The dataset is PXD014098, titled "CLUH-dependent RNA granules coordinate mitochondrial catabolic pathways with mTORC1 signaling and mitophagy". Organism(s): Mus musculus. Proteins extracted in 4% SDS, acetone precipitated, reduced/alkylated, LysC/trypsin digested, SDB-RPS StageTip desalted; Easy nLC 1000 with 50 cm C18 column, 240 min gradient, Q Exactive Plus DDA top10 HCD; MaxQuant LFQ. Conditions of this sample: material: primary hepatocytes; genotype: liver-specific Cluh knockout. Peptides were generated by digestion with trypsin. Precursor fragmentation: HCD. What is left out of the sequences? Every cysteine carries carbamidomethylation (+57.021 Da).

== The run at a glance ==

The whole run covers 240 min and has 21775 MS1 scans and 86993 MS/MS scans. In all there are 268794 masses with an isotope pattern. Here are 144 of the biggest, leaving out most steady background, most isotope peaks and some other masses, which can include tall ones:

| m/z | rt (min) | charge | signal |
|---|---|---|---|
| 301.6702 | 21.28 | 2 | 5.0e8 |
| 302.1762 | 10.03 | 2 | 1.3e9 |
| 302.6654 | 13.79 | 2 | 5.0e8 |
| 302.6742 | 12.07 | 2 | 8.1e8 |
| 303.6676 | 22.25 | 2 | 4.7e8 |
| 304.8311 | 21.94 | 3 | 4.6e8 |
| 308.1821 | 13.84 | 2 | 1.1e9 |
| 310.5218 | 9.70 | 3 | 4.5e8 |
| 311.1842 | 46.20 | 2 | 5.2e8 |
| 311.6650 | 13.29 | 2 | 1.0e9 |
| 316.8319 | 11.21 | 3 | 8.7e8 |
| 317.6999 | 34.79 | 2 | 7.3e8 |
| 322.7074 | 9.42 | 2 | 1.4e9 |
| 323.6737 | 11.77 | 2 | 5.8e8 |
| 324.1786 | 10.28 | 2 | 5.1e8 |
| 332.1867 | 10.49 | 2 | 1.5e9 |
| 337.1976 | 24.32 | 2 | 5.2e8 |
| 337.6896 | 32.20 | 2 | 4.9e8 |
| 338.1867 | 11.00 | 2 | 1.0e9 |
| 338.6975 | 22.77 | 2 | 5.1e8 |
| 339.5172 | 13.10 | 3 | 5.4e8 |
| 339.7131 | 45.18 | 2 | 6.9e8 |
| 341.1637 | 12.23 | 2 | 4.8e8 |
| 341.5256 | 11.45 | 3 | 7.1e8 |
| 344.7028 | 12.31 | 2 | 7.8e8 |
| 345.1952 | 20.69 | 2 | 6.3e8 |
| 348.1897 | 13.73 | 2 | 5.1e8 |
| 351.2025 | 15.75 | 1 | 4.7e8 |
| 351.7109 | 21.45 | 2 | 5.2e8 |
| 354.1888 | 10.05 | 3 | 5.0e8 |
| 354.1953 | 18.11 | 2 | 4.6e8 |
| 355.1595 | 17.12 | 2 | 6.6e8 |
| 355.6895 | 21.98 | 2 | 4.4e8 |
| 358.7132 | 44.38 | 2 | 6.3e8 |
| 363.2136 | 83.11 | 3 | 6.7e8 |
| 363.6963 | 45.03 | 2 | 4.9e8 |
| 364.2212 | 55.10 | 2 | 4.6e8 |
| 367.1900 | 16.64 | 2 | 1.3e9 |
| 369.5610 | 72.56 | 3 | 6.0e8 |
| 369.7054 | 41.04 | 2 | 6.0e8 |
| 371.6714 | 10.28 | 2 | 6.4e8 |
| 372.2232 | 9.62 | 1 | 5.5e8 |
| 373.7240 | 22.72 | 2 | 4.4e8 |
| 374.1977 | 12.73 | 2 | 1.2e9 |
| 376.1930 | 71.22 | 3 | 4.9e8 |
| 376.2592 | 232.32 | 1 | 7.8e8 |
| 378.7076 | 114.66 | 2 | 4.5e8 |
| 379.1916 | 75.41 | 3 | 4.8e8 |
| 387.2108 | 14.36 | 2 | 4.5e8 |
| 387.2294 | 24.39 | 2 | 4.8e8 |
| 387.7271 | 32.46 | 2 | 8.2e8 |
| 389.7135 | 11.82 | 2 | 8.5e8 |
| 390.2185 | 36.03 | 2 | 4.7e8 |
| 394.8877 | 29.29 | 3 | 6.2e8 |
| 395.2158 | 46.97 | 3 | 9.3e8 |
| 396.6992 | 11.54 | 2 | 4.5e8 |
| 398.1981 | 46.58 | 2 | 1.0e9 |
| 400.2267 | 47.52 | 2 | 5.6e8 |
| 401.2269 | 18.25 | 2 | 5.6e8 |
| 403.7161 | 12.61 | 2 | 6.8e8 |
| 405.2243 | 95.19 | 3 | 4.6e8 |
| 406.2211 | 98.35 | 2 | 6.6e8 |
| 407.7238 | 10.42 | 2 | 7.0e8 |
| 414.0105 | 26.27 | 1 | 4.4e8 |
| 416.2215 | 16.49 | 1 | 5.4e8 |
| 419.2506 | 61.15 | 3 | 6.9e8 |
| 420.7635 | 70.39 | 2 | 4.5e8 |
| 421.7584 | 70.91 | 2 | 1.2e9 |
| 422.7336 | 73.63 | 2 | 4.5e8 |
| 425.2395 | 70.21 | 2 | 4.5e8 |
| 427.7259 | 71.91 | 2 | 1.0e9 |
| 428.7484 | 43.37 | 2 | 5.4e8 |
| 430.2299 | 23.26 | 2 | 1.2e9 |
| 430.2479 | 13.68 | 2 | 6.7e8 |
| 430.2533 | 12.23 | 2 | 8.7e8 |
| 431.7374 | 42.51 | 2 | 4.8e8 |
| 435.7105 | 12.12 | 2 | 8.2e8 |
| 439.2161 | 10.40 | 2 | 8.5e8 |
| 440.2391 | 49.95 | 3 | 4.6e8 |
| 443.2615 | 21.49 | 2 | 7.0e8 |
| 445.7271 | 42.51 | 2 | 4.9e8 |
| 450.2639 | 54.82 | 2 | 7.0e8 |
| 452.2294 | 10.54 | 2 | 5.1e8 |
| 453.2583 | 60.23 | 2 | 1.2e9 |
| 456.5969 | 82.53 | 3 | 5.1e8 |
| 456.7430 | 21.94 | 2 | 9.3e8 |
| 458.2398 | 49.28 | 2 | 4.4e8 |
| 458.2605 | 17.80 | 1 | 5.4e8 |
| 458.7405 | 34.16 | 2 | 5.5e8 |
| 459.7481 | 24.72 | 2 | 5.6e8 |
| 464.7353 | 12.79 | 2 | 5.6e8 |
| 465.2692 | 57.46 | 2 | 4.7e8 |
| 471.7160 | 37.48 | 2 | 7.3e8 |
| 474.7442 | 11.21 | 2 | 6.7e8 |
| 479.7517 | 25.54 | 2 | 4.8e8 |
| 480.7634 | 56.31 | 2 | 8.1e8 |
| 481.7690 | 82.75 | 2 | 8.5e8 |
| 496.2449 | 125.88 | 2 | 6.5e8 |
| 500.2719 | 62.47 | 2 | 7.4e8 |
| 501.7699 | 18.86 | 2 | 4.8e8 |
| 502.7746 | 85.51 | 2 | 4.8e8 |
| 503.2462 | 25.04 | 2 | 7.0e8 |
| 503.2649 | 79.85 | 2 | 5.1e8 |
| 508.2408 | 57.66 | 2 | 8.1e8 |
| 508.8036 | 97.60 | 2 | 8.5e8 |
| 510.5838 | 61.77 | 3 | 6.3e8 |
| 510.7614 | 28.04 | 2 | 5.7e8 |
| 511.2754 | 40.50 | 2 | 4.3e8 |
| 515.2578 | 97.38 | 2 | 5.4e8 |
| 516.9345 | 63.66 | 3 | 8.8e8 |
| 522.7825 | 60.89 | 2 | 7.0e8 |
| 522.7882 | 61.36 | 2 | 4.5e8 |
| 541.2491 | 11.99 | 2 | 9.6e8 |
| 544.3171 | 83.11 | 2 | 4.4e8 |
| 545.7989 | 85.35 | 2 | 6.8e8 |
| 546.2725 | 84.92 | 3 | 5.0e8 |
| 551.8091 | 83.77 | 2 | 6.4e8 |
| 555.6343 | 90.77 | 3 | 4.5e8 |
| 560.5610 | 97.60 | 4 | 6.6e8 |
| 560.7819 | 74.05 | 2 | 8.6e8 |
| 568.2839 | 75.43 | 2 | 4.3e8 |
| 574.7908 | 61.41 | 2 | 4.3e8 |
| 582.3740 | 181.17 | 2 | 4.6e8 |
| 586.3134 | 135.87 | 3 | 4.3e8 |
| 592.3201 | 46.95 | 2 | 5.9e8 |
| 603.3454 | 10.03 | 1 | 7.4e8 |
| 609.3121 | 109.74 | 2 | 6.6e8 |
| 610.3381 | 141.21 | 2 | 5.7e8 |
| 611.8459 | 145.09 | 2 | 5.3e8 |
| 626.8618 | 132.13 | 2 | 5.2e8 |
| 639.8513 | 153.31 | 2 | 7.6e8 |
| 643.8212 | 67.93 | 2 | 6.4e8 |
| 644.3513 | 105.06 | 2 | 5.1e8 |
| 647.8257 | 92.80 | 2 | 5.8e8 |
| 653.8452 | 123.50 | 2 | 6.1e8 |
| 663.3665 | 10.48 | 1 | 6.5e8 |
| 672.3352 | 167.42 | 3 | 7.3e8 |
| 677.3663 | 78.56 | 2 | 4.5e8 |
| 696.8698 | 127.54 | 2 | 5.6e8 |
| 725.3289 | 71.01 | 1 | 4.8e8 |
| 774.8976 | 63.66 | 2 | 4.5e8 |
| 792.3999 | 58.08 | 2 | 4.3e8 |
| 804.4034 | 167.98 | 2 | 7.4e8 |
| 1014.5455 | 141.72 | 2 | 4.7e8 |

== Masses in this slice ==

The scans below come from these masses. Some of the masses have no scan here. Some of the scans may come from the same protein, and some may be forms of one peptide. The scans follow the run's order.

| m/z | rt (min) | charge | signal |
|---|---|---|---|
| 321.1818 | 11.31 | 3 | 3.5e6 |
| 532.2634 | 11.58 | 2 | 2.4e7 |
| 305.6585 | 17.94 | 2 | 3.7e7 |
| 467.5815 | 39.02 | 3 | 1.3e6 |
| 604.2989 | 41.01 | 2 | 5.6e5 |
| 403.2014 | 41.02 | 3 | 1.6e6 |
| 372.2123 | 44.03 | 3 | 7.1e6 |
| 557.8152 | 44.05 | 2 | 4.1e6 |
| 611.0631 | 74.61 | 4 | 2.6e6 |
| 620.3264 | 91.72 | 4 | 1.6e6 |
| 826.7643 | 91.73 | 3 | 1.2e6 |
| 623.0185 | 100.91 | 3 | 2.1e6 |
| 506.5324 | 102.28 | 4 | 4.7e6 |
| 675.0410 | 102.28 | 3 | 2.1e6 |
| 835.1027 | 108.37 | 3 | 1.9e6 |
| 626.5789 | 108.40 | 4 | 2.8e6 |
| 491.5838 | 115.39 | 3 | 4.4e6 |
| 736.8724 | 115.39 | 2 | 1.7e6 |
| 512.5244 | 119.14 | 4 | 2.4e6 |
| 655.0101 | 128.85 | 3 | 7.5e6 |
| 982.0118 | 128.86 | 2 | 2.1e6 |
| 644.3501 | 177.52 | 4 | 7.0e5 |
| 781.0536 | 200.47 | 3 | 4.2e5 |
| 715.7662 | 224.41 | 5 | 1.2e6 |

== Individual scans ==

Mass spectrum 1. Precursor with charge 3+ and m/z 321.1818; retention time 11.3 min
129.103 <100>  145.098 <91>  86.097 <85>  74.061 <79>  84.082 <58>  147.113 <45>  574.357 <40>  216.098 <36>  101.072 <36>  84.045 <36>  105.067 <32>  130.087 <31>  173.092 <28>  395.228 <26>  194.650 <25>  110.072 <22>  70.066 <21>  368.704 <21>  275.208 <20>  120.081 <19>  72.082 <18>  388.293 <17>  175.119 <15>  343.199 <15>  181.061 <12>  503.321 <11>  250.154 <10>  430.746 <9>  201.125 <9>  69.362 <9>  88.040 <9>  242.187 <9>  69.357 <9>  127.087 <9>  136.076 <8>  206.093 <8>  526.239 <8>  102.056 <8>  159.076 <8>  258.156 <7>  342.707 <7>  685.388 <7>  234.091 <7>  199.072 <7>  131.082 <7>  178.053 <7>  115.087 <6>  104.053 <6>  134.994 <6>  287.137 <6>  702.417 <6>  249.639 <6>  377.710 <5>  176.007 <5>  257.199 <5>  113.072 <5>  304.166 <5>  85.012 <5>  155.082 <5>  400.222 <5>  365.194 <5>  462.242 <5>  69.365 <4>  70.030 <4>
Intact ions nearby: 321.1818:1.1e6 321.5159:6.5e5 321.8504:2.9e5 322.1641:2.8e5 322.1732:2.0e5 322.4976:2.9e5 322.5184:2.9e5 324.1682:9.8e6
Fragment matches:
| m/z | ion |
|---|---|
| 74.06 | y1++ |
| 84.05 | Imm-Q-NH3 |
| 84.08 | Imm-K-NH3 |
| 86.10 | Imm-L/I |
| 88.04 | Imm-D |
| 101.07 | Imm-Q |
| 129.10 | y1-H2O |
| 130.09 | y1-NH3 |
| 131.08 | AS-CO internal |
| 145.10 | a2 |
| 147.11 | y1 |
| 155.08 | b2-H2O |
| 159.08 | AS internal |
| 173.09 | b2 |
| 194.65 | y3++ |
| 216.10 | SQ internal |
| 242.19 | IK internal |
| 257.20 | y2-H2O |
| 275.21 | y2 |
| 287.14 | ASQ internal |
| 342.71 | y6-H2O++ |
| 343.20 | y6-NH3++ |
| 388.29 | y3 |
| 395.23 | y7++ |
| 430.75 | y8++ |
| 503.32 | y4 |
| 574.36 | y5 |
| 685.39 | y6-NH3 |
| 702.42 | y6 |
Interpretation: TASQADIKK (firm)

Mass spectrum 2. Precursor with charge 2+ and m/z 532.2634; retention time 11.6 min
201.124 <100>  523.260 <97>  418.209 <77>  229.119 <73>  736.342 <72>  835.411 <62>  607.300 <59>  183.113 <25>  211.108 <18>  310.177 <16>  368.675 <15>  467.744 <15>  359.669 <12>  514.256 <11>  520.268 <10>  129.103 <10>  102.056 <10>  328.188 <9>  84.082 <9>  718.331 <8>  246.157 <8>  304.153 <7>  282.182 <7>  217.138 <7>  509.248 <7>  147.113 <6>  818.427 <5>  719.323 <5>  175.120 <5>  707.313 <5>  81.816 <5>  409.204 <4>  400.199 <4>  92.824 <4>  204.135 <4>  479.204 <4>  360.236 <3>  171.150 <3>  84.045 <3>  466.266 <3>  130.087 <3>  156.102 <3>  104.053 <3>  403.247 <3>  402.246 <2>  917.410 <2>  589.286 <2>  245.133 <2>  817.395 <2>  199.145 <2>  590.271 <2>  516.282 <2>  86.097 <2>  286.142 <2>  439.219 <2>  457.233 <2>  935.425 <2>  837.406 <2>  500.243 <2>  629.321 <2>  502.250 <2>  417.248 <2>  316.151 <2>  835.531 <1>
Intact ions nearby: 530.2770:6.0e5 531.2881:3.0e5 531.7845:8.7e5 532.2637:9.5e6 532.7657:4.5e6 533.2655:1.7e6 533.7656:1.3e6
Fragment matches:
| m/z | ion |
|---|---|
| 84.05 | Imm-E-H2O |
| 84.08 | Imm-K-NH3 |
| 102.06 | a1 |
| 129.10 | y1-H2O |
| 130.09 | y1-NH3 |
| 147.11 | y1 |
| 171.15 | VV-CO internal |
| 199.15 | VV internal |
| 201.12 | a2 |
| 204.14 | y2 |
| 211.11 | b2-H2O |
| 229.12 | b2 |
| 304.15 | y5++ |
| 310.18 | b3-H2O |
| 316.15 | VES internal |
| 328.19 | b3 |
| 359.67 | y6-H2O++ |
| 360.24 | y3 |
| 368.68 | y6++ |
| 409.20 | y7-H2O++ |
| 418.21 | y7++ |
| 439.22 | b4-H2O |
| 457.23 | b4 |
| 467.74 | y8++ |
| 520.27 | y4 |
| 523.26 | prec-H2O++ |
| 589.29 | y5-H2O |
| 590.27 | y5-NH3 |
| 607.30 | y5 |
| 718.33 | y6-H2O |
| 736.34 | y6 |
| 817.40 | y7-H2O |
| 835.41 | y7 |
| 917.41 | b8 |
Interpretation: EVVESCRGK (firm)

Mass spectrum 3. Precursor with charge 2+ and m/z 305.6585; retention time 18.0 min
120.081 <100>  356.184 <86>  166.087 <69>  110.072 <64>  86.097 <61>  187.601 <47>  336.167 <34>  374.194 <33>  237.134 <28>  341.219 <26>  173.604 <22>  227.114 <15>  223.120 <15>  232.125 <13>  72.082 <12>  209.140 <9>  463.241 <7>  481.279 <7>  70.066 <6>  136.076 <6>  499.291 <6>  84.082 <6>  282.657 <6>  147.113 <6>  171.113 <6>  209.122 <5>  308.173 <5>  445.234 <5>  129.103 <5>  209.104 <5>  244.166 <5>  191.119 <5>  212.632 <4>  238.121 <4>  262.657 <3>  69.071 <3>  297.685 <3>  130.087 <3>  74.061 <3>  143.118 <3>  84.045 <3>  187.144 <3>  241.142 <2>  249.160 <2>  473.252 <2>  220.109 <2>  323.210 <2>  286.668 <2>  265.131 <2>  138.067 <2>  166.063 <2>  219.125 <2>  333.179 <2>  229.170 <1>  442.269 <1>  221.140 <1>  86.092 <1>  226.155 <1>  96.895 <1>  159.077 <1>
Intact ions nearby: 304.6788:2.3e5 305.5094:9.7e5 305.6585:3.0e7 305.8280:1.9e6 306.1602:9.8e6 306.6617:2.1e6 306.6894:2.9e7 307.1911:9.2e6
Fragment matches: none made
Interpretation: unknown

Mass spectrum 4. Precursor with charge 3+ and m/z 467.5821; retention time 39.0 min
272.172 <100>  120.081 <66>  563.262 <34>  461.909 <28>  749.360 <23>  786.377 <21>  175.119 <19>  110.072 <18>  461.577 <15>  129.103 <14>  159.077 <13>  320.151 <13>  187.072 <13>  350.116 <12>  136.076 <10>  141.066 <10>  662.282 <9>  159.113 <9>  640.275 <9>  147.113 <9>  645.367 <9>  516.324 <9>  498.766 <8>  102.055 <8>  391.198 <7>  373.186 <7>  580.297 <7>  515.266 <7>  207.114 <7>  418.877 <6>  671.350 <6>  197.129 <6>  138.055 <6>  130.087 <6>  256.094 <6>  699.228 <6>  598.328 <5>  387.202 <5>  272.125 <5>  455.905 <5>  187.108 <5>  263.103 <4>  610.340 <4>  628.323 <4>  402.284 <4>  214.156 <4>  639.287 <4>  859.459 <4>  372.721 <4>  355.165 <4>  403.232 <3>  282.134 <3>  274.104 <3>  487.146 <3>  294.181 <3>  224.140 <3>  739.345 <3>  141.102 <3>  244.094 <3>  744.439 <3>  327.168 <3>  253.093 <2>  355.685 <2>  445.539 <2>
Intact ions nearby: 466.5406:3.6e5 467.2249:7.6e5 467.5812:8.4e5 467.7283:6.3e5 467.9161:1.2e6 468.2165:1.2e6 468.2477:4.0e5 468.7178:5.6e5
Fragment matches:
| m/z | ion |
|---|---|
| 102.06 | Imm-E |
| 110.07 | Imm-H |
| 129.10 | y1-H2O |
| 130.09 | y1-NH3 |
| 136.08 | Imm-Y |
| 147.11 | y1 |
| 214.16 | a2 |
| 224.14 | b2-H2O |
| 320.15 | b5-H2O++ |
| 372.72 | y6++ |
| 387.20 | b3-H2O |
| 402.28 | y3 |
| 461.58 | prec-H2O+++ |
| 461.91 | prec-NH3+++ |
| 498.77 | y8++ |
| 516.32 | y4 |
| 580.30 | y9++ |
| 628.32 | y10-NH3++ |
| 639.29 | b5-H2O |
| 640.28 | b5-NH3 |
| 645.37 | y5 |
| 739.35 | b6-NH3 |
| 744.44 | y6 |
| 859.46 | y7 |
Interpretation: QLYHDVENVRK (firm)

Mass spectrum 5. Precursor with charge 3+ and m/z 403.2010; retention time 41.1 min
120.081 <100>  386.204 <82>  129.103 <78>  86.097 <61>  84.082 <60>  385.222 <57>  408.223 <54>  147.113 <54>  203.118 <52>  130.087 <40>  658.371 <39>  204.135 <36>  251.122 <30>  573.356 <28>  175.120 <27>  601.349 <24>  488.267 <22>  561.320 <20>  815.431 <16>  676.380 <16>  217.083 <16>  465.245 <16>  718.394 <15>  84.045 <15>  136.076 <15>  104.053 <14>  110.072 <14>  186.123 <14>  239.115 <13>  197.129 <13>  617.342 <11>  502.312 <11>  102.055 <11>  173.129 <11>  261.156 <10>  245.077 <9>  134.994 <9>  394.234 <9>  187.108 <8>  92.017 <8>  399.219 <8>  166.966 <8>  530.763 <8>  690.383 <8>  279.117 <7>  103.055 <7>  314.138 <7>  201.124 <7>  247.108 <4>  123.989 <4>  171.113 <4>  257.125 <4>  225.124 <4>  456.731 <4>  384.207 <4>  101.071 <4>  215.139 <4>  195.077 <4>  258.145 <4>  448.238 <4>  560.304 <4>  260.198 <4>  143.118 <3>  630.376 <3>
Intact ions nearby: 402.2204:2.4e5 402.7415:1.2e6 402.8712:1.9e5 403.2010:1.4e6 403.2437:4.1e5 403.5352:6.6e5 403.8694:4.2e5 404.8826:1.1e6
Fragment matches:
| m/z | ion |
|---|---|
| 84.05 | Imm-Q-NH3 |
| 84.08 | Imm-K-NH3 |
| 101.07 | Imm-Q |
| 104.05 | Imm-M |
| 120.08 | Imm-F |
| 129.10 | y1-H2O |
| 130.09 | y1-NH3 |
| 147.11 | y1 |
| 251.12 | a2 |
| 279.12 | b2 |
| 314.14 | PTD internal |
| 399.22 | y7-H2O++ |
| 408.22 | y7++ |
| 456.73 | y8-NH3++ |
| 465.25 | y8++ |
| 502.31 | y4 |
| 530.76 | y9++ |
| 617.34 | y5 |
| 718.39 | y6 |
| 815.43 | y7 |
Interpretation: FMNPTDQARK (firm)

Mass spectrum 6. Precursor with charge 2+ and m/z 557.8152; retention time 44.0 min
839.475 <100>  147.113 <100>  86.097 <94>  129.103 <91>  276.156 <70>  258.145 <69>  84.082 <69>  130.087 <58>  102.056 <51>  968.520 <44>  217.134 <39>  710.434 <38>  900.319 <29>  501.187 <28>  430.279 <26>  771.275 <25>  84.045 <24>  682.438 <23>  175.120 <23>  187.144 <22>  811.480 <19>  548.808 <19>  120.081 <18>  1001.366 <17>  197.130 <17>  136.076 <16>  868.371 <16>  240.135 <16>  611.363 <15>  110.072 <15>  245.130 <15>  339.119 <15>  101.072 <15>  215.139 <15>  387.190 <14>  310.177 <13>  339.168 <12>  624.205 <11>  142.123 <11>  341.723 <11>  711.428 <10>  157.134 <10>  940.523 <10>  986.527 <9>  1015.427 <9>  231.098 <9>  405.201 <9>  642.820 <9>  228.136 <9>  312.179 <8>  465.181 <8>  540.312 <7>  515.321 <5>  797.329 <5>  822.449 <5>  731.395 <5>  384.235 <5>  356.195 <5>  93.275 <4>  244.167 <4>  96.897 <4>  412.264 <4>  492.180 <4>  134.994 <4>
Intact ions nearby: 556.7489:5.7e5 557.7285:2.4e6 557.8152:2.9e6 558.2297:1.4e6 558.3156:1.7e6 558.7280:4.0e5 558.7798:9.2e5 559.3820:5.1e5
Fragment matches:
| m/z | ion |
|---|---|
| 84.05 | Imm-E-H2O |
| 84.08 | Imm-K-NH3 |
| 86.10 | Imm-L/I |
| 101.07 | a2 |
| 102.06 | Imm-E |
| 129.10 | y1-H2O |
| 130.09 | y1-NH3 |
| 147.11 | y1 |
| 228.14 | b3 |
| 258.15 | y2-H2O |
| 276.16 | y2 |
| 384.24 | b4 |
| 387.19 | y3-H2O |
| 405.20 | y3 |
| 548.81 | prec-H2O++ |
| 611.36 | b6 |
| 682.44 | a7 |
| 710.43 | b7 |
| 731.40 | y6 |
| 811.48 | a8 |
| 822.45 | b8-NH3 |
| 839.48 | b8 |
| 940.52 | a9 |
| 968.52 | b9 |
Interpretation: GAVRLNVEEK (firm)

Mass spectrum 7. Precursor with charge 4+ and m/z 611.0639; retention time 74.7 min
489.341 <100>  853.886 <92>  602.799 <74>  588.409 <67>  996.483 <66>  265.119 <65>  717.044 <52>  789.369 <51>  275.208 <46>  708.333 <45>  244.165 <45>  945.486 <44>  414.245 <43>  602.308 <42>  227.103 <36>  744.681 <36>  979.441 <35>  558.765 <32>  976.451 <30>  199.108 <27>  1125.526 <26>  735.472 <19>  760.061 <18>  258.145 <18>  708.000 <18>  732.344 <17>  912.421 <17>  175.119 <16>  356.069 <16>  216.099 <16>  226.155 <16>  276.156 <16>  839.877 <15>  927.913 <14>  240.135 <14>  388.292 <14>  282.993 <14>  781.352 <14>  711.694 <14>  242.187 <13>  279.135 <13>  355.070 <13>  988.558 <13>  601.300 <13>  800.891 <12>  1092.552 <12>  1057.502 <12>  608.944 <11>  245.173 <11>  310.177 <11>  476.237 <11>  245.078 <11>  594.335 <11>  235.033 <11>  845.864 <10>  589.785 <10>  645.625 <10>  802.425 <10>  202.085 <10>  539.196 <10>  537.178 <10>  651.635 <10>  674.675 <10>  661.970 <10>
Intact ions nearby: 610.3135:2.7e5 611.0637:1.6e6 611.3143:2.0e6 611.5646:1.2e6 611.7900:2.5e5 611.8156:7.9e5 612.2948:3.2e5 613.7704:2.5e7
Fragment matches: none made
Interpretation: none found

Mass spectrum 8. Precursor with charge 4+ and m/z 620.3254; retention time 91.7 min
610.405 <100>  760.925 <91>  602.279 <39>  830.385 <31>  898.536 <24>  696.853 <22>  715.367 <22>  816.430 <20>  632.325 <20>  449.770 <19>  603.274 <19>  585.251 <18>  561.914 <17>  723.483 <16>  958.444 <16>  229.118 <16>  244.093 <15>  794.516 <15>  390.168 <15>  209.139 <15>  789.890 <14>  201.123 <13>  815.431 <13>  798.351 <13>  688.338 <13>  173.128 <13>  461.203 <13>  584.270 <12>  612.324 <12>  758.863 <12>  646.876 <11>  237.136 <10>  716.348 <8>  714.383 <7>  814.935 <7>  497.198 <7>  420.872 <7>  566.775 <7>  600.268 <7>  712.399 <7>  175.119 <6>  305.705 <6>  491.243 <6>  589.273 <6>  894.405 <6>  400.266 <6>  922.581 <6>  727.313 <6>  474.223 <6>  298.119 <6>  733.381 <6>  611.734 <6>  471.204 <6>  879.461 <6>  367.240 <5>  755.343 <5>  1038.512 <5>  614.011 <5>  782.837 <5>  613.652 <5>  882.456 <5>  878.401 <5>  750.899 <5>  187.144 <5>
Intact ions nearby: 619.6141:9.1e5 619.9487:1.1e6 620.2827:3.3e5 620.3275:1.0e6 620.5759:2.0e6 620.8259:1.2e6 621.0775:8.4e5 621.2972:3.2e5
Fragment matches:
| m/z | ion |
|---|---|
| 201.12 | LD-CO internal |
| 229.12 | LD internal |
| 244.09 | DQ internal |
| 305.71 | y5++ |
| 400.27 | y3 |
| 471.20 | QPMN internal |
| 474.22 | b4 |
| 584.27 | b5-H2O |
| 585.25 | b5-NH3 |
| 602.28 | b5 |
| 610.41 | y5 |
| 646.88 | y11++ |
| 712.40 | y12++ |
| 715.37 | b6 |
| 723.48 | y6 |
| 727.31 | PMNQQQ internal |
| 760.93 | y13++ |
| 794.52 | y7 |
| 816.43 | y14-NH3++ |
| 830.39 | b7 |
| 878.40 | b15++ |
| 882.46 | y15++ |
| 922.58 | y8 |
| 958.44 | b8 |
Interpretation: KDETQLDQPMNQQQALPIRPK (firm)

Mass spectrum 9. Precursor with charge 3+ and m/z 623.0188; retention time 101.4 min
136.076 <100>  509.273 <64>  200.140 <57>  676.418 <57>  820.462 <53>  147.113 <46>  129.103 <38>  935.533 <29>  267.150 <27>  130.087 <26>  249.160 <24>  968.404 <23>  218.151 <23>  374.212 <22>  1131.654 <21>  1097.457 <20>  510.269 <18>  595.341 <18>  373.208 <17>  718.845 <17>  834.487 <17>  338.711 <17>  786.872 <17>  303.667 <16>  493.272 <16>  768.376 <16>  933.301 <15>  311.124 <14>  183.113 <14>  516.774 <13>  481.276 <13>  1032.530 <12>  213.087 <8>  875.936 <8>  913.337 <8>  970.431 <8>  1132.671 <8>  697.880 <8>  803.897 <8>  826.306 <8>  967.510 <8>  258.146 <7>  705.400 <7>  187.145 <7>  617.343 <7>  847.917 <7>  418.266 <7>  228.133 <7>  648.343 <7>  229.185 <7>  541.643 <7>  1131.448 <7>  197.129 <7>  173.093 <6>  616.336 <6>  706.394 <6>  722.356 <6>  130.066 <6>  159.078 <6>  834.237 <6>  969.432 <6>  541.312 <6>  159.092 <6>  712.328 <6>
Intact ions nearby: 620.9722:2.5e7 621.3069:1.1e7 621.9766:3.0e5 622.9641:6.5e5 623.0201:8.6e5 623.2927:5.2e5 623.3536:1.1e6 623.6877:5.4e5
Fragment matches:
| m/z | ion |
|---|---|
| 129.10 | y1-H2O |
| 130.09 | y1-NH3 |
| 147.11 | y1 |
| 200.14 | a2 |
| 228.13 | b2 |
| 258.15 | VTG internal |
| 338.71 | y6++ |
| 481.28 | a5 |
| 509.27 | b5 |
| 617.34 | prec-NH3+++ |
| 676.42 | y6 |
| 820.46 | y17++ |
| 834.49 | y8 |
| 935.53 | y9 |
| 1131.65 | y11 |
Interpretation: NLPPSGAVPVTGTPPHVVK (good)

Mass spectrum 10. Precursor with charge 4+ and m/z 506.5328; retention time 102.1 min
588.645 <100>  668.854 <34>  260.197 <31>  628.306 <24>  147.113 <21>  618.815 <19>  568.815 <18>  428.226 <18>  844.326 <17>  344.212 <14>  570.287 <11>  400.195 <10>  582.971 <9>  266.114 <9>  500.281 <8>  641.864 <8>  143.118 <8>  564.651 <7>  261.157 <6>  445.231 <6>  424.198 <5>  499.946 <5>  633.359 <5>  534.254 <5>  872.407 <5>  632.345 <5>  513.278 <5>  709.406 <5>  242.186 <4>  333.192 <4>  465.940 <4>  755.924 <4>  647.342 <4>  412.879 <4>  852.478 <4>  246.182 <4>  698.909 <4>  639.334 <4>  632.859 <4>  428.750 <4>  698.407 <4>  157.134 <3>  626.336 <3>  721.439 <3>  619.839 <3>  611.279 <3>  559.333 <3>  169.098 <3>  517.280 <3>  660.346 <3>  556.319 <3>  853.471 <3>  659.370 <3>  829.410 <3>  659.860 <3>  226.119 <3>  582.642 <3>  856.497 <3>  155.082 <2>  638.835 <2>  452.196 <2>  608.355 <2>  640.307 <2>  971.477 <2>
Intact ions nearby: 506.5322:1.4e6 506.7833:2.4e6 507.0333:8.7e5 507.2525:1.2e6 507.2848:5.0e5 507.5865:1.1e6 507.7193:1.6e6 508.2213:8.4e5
Fragment matches:
| m/z | ion |
|---|---|
| 147.11 | y1 |
| 242.19 | y2-H2O |
| 260.20 | y2 |
| 344.21 | y6++ |
| 400.20 | b4 |
| 428.23 | b8++ |
| 465.94 | y12+++ |
| 513.28 | b5 |
| 517.28 | b14+++ |
| 588.65 | b16+++ |
| 611.28 | b6-NH3 |
| 626.34 | b17+++ |
| 628.31 | b6 |
| 632.86 | y11-H2O++ |
| 633.36 | y11-NH3++ |
| 640.31 | PDGRVD internal |
| 641.86 | y11++ |
| 660.35 | b12-NH3++ |
| 668.85 | b12++ |
| 698.41 | y12++ |
| 698.91 | y12++ isotope |
| 755.92 | y13++ |
Interpretation: RGGELDINLRPDGRVDIK (firm)

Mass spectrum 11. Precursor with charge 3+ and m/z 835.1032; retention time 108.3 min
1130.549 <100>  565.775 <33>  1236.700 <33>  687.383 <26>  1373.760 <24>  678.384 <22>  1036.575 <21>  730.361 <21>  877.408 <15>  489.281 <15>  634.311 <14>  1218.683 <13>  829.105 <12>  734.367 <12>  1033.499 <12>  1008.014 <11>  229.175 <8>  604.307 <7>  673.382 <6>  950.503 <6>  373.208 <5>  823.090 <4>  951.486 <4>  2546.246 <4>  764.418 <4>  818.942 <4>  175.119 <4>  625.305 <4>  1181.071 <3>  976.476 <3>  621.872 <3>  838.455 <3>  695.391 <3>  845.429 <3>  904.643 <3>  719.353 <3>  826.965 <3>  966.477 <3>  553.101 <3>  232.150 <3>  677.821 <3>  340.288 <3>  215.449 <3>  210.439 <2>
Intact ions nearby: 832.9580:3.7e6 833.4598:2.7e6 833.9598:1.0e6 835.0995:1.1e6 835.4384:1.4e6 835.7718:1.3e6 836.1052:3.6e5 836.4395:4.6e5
Fragment matches:
| m/z | ion |
|---|---|
| 175.12 | y1 |
| 489.28 | y4 |
| 565.78 | y11++ |
| 604.31 | y5 |
| 625.31 | y12-H2O++ |
| 634.31 | y12++ |
| 677.82 | y13++ |
| 678.38 | b12-H2O++ |
| 687.38 | b12++ |
| 734.37 | y14++ |
| 764.42 | b14++ |
| 829.11 | prec-H2O+++ |
| 877.41 | y8 |
| 950.50 | b18++ |
| 976.48 | y9 |
| 1008.01 | b19++ |
| 1033.50 | y10 |
| 1036.58 | b9 |
| 1130.55 | y11 |
| 1218.68 | b11-H2O |
| 1236.70 | b11 |
| 1373.76 | b12 |
Interpretation: VPREQIVVDLSHPGVSADDQVSR (good)

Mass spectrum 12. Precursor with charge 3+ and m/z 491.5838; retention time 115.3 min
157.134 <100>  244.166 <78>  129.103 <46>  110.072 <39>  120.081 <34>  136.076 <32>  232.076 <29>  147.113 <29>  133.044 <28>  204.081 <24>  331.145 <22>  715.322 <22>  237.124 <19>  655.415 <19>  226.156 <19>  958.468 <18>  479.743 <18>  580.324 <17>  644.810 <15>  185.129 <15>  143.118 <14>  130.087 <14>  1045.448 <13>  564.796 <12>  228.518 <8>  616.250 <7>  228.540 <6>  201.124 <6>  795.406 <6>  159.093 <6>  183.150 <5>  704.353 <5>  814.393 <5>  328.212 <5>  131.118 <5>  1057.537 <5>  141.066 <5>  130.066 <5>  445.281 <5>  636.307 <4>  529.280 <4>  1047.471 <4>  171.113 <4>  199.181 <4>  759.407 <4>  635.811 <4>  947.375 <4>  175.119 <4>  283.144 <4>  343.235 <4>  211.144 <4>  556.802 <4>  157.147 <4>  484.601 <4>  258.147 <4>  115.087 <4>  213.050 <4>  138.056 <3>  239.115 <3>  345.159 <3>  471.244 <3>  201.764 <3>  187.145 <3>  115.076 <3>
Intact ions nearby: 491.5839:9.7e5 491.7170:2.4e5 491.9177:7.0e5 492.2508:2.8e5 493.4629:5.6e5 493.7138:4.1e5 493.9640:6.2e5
Fragment matches:
| m/z | ion |
|---|---|
| 110.07 | Imm-H |
| 129.10 | y1-H2O |
| 130.09 | y1-NH3 |
| 133.04 | Imm-C(cam) |
| 136.08 | Imm-Y |
| 143.12 | AV-CO internal |
| 147.11 | y1 |
| 157.13 | a2 |
| 159.09 | Imm-W |
| 171.11 | AV internal |
| 185.13 | b2 |
| 204.08 | CA-CO internal |
| 226.16 | y2-H2O |
| 232.08 | CA internal |
| 244.17 | y2 |
| 331.15 | CAV internal |
| 343.24 | y3 |
| 345.16 | b3 |
| 479.74 | y7++ |
| 529.28 | y8++ |
| 564.80 | y9++ |
| 616.25 | YEHW internal |
| 635.81 | y10-H2O++ |
| 636.31 | y10-NH3++ |
| 644.81 | y10++ |
| 795.41 | y6 |
| 958.47 | y7 |
| 1057.54 | y8 |
Interpretation: ALCAVYEHWVPK (firm)

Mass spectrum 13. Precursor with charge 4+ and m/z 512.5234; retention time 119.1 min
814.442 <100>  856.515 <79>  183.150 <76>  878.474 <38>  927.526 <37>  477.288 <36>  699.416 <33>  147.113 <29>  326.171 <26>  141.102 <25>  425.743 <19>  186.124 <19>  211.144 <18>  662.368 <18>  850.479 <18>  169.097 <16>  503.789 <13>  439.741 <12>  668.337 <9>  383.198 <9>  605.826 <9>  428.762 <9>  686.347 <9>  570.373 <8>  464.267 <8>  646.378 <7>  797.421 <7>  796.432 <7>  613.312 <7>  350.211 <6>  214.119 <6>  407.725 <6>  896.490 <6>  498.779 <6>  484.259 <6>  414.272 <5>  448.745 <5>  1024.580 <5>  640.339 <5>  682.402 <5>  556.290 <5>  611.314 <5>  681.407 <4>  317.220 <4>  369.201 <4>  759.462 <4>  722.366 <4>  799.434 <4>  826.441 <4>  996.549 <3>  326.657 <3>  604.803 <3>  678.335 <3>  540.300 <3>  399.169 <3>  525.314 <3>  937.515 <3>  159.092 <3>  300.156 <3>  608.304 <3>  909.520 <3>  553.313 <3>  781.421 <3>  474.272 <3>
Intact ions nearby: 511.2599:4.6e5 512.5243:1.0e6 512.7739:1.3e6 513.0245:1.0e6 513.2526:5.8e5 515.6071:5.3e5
Fragment matches: none made
Interpretation: no peptide assigned

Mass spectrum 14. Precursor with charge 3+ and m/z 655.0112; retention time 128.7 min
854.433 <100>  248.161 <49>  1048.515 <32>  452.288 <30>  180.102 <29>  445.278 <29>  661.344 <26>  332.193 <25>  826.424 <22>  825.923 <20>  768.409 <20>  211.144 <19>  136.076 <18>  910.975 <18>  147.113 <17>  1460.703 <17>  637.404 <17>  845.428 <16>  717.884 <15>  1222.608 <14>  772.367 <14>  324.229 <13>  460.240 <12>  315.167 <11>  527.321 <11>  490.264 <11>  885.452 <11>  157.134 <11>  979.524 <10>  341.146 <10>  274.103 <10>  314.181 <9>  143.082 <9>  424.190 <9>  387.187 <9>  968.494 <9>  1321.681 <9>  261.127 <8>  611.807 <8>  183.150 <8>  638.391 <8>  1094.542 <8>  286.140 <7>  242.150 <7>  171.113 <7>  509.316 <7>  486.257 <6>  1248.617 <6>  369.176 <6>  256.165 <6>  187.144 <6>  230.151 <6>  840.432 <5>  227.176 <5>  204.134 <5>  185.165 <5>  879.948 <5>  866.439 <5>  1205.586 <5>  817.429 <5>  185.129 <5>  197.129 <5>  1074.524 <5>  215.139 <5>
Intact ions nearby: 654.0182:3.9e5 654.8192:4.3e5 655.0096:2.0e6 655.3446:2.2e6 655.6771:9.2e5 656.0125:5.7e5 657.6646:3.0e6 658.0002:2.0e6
Fragment matches:
| m/z | ion |
|---|---|
| 136.08 | Imm-Y |
| 143.08 | b2 |
| 147.11 | y1 |
| 157.13 | AI-CO internal |
| 171.11 | IG internal |
| 185.13 | AI internal |
| 187.14 | TL-CO internal |
| 197.13 | TL-H2O internal |
| 215.14 | TL internal |
| 230.15 | y2-H2O |
| 242.15 | AIG internal |
| 248.16 | y2 |
| 256.17 | b3 |
| 274.10 | GDT internal |
| 286.14 | IGD internal |
| 387.19 | IGDT internal |
| 460.24 | y4 |
| 490.26 | y8++ |
| 611.81 | y10++ |
| 661.34 | y11++ |
| 717.88 | y12++ |
| 768.41 | y13++ |
| 825.92 | y14++ |
| 826.42 | y14++ isotope |
| 845.43 | y15-H2O++ |
| 854.43 | y15++ |
| 866.44 | y7 |
| 910.98 | y16++ |
| 979.52 | y8 |
| 1094.54 | y9 |
| 1205.59 | y10-NH3 |
| 1222.61 | y10 |
| 1321.68 | y11 |
Interpretation: AAIGDTLVQDIRYSPDTK (firm)

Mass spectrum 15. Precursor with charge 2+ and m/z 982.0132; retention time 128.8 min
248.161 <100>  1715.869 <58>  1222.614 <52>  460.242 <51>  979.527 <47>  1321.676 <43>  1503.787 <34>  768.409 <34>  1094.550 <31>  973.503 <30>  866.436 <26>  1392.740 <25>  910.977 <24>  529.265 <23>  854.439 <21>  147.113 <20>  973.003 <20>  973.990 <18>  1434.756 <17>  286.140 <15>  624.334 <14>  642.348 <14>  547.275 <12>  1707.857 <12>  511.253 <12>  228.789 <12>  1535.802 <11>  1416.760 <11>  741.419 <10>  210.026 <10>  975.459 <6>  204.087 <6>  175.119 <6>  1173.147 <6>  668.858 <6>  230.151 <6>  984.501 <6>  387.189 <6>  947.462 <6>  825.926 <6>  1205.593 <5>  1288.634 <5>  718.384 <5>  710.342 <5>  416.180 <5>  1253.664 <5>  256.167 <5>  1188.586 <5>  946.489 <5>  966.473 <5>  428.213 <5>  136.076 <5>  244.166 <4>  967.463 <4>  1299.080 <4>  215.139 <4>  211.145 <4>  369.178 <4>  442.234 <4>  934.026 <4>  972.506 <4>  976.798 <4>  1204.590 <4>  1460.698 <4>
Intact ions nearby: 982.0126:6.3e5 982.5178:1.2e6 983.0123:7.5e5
The same neutral mass as scan 14, at another charge and at about the same time. Recurring here: scan 14's y8, y9, y10, y11, y13++, y14++, y15++ and y16++.
Fragment matches:
| m/z | ion |
|---|---|
| 136.08 | Imm-Y |
| 147.11 | y1 |
| 215.14 | TL internal |
| 230.15 | y2-H2O |
| 248.16 | y2 |
| 256.17 | b3 |
| 286.14 | IGD internal |
| 387.19 | IGDT internal |
| 428.21 | b5 |
| 442.23 | y4-H2O |
| 460.24 | y4 |
| 511.25 | b6-H2O |
| 529.27 | b6 |
| 547.28 | y5 |
| 624.33 | b7-H2O |
| 642.35 | b7 |
| 710.34 | y6 |
| 741.42 | b8 |
| 768.41 | y13++ |
| 825.93 | y14++ |
| 854.44 | y15++ |
| 866.44 | y7 |
| 910.98 | y16++ |
| 946.49 | y17++ |
| 967.46 | b10-NH3 |
| 973.00 | prec-H2O++ |
| 973.50 | prec-NH3++ |
| 979.53 | y8 |
| 984.50 | b10 |
| 1094.55 | y9 |
| 1204.59 | y10-H2O |
| 1205.59 | y10-NH3 |
| 1222.61 | y10 |
| 1321.68 | y11 |
| 1416.76 | b13 |
| 1434.76 | y12 |
| 1503.79 | b14 |
| 1535.80 | y13 |
| 1707.86 | y15 |
| 1715.87 | b16 |
Interpretation: AAIGDTLVQDIRYSPDTK (firm)

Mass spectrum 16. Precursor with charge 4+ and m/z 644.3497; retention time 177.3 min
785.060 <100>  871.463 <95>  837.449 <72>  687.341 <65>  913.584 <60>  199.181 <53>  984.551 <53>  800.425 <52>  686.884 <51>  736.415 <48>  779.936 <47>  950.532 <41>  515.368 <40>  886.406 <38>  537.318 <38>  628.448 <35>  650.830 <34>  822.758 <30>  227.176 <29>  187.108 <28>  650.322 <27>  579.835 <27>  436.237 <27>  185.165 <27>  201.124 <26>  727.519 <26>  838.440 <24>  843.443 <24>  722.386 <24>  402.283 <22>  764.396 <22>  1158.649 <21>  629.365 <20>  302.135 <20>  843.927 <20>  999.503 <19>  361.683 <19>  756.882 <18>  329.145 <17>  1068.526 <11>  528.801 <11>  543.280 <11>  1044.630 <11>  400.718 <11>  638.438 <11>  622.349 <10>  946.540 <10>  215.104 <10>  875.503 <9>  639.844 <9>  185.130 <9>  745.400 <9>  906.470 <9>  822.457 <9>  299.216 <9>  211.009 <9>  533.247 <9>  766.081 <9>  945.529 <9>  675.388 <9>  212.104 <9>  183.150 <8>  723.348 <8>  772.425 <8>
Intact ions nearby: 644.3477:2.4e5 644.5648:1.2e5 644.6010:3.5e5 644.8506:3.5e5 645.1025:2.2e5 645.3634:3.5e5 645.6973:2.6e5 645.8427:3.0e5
Fragment matches:
| m/z | ion |
|---|---|
| 212.10 | b2-H2O |
| 302.14 | SVD internal |
| 329.15 | DVN internal |
| 361.68 | b6-H2O++ |
| 402.28 | y3 |
| 515.37 | y4 |
| 543.28 | b9-H2O++ |
| 579.84 | y10++ |
| 628.45 | y5 |
| 629.37 | y11++ |
| 639.84 | prec-H2O++++ |
| 650.32 | b11-H2O++ |
| 686.88 | y12++ |
| 723.35 | b6-NH3 |
| 727.52 | y6 |
| 736.42 | y13++ |
| 756.88 | b13-H2O++ |
| 779.94 | y14++ |
| 886.41 | b7-NH3 |
| 913.58 | y8 |
| 999.50 | b8-NH3 |
| 1044.63 | y9 |
| 1158.65 | y10 |
Interpretation: QTIPHYYLSVDVNMGEVLLVRK (firm)

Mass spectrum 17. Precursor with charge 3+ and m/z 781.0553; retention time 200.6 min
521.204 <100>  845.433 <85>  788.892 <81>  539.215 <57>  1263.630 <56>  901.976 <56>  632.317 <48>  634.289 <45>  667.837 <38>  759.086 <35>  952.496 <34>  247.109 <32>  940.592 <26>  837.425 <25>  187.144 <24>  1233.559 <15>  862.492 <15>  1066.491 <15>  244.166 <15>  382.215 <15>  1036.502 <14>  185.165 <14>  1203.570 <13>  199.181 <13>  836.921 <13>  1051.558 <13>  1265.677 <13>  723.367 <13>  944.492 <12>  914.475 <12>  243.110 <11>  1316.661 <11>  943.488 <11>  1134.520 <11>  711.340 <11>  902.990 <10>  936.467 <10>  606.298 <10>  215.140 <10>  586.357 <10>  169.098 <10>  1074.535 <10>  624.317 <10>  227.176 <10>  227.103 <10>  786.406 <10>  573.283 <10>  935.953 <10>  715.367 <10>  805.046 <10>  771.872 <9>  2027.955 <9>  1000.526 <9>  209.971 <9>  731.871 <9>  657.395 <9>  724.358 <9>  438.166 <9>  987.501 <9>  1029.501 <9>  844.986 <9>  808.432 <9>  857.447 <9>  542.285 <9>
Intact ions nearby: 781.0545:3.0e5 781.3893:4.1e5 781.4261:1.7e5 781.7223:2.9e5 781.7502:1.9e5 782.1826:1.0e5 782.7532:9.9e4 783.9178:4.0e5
Fragment matches:
| m/z | ion |
|---|---|
| 169.10 | AP internal |
| 187.14 | TL-CO internal |
| 199.18 | LL-CO internal |
| 215.14 | TL internal |
| 227.18 | LL internal |
| 243.11 | NQ internal |
| 247.11 | a2 |
| 438.17 | b3 |
| 521.20 | b4-H2O |
| 539.22 | b4 |
| 632.32 | y10++ |
| 634.29 | b5-H2O |
| 667.84 | y11++ |
| 723.37 | y12-NH3++ |
| 731.87 | y12++ |
| 788.89 | y13++ |
| 836.92 | y14-NH3++ |
| 837.43 | y14-NH3++ isotope |
| 845.43 | y14++ |
| 901.98 | y15++ |
| 943.49 | y16-H2O++ |
| 952.50 | y16++ |
| 1051.56 | y8 |
| 1263.63 | y10 |
| 1316.66 | y11-H2O |
Interpretation: (pyro)-QYYTLLNQAPDMLHRFYGK (good)

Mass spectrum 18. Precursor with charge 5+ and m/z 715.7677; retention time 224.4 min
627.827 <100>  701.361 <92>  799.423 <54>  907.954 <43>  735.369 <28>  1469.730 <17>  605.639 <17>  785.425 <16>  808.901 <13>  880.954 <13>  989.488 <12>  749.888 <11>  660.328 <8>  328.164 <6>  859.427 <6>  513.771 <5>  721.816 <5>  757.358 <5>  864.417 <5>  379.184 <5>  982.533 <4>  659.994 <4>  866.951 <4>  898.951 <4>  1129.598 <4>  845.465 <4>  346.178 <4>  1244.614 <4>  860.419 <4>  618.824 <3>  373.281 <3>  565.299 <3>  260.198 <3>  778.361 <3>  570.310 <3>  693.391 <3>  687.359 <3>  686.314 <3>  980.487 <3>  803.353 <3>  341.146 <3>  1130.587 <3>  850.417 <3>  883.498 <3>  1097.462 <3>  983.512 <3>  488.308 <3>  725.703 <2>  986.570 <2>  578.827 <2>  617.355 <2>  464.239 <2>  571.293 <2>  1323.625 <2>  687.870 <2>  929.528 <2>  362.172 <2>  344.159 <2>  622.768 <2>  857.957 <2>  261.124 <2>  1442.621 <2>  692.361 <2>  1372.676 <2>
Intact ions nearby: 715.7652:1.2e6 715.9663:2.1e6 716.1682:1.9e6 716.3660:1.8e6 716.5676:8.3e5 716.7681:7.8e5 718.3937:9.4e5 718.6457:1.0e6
Fragment matches:
| m/z | ion |
|---|---|
| 260.20 | y2 |
| 261.12 | YP internal |
| 328.16 | PTF-H2O internal |
| 341.15 | PQD internal |
| 344.16 | YPT-H2O internal |
| 346.18 | PTF internal |
| 362.17 | YPT internal |
| 373.28 | y3 |
| 379.18 | b6++ |
| 464.24 | b8++ |
| 488.31 | y4 |
| 513.77 | b9++ |
| 565.30 | y9++ |
| 570.31 | b10++ |
| 571.29 | RREE internal |
| 605.64 | y15+++ |
| 617.36 | y5 |
| 618.82 | b11-H2O++ |
| 627.83 | b11++ |
| 659.99 | y16+++ |
| 660.33 | y16+++ isotope |
| 686.31 | PTFPQD internal |
| 692.36 | b12-H2O++ |
| 701.36 | b12++ |
| 735.37 | y12++ |
| 749.89 | b13++ |
| 757.36 | b6 |
| 799.42 | b14++ |
| 808.90 | y13++ |
| 845.47 | y7 |
| 859.43 | y14++ |
| 880.95 | b15++ |
| 898.95 | y15-H2O++ |
| 907.95 | y15++ |
| 980.49 | y16-H2O++ |
| 989.49 | y16++ |
| 1129.60 | y9 |
| 1244.61 | y10 |
| 1372.68 | y11 |
| 1469.73 | y12 |
Interpretation: ARREEDGIVLDFPVYPTFPQDFHEVEDLIK (good)

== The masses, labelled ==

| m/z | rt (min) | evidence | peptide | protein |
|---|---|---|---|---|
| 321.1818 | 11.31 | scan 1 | TASQADIKK | Dnajc16 |
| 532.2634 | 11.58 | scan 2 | EVVESCRGK | Ugdh |
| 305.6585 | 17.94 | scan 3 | unknown | - |
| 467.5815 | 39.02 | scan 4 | QLYHDVENVRK | Elmod2 |
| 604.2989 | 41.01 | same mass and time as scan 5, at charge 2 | FMNPTDQARK | Wbp11 |
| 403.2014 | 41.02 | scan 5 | FMNPTDQARK | Wbp11 |
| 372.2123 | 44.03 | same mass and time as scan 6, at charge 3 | GAVRLNVEEK | G3bp1 |
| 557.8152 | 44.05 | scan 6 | GAVRLNVEEK | G3bp1 |
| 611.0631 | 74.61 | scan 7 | unknown | - |
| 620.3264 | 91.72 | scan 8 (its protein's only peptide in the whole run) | KDETQLDQPMNQQQALPIRPK | Slc47a1 (rests on one peptide) |
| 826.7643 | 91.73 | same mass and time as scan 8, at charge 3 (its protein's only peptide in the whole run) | KDETQLDQPMNQQQALPIRPK | Slc47a1 (rests on one peptide) |
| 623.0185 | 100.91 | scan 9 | NLPPSGAVPVTGTPPHVVK | G3bp1 |
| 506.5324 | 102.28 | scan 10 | RGGELDINLRPDGRVDIK | Pbld2 |
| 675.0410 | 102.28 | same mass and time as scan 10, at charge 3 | RGGELDINLRPDGRVDIK | Pbld2 |
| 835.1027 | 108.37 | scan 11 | VPREQIVVDLSHPGVSADDQVSR | Ugdh |
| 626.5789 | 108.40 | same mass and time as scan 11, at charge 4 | VPREQIVVDLSHPGVSADDQVSR | Ugdh |
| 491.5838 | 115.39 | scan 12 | ALCAVYEHWVPK | Ugdh |
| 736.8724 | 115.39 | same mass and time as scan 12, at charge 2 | ALCAVYEHWVPK | Ugdh |
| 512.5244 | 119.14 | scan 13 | unknown | - |
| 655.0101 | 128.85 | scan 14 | AAIGDTLVQDIRYSPDTK | Pbld2 |
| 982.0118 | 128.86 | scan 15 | AAIGDTLVQDIRYSPDTK | Pbld2 |
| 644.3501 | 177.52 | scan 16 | QTIPHYYLSVDVNMGEVLLVRK | Dlat |
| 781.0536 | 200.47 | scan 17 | (pyro)-QYYTLLNQAPDMLHRFYGK | G3bp1 |
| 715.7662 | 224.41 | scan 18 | ARREEDGIVLDFPVYPTFPQDFHEVEDLIK | Pbld2 |

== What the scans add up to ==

- Scans 2, 11 and 12: 3 peptides of UDP-glucose 6-dehydrogenase (Ugdh, O70475). These scans cover residues 59-67, 194-205 and 371-393 of its 493 residues.
- Scans 6, 9 and 17: 3 peptides of Ras GTPase-activating protein-binding protein 1 (G3bp1, P97855). These scans cover residues 18-36, 256-274 and 402-411 of its 465 residues.
- Scans 10, 14, 15 and 18: 3 peptides of Phenazine biosynthesis-like domain-containing protein 2 (Pbld2, Q9CXN7). These scans cover residues 112-159 and 258-275 of its 288 residues.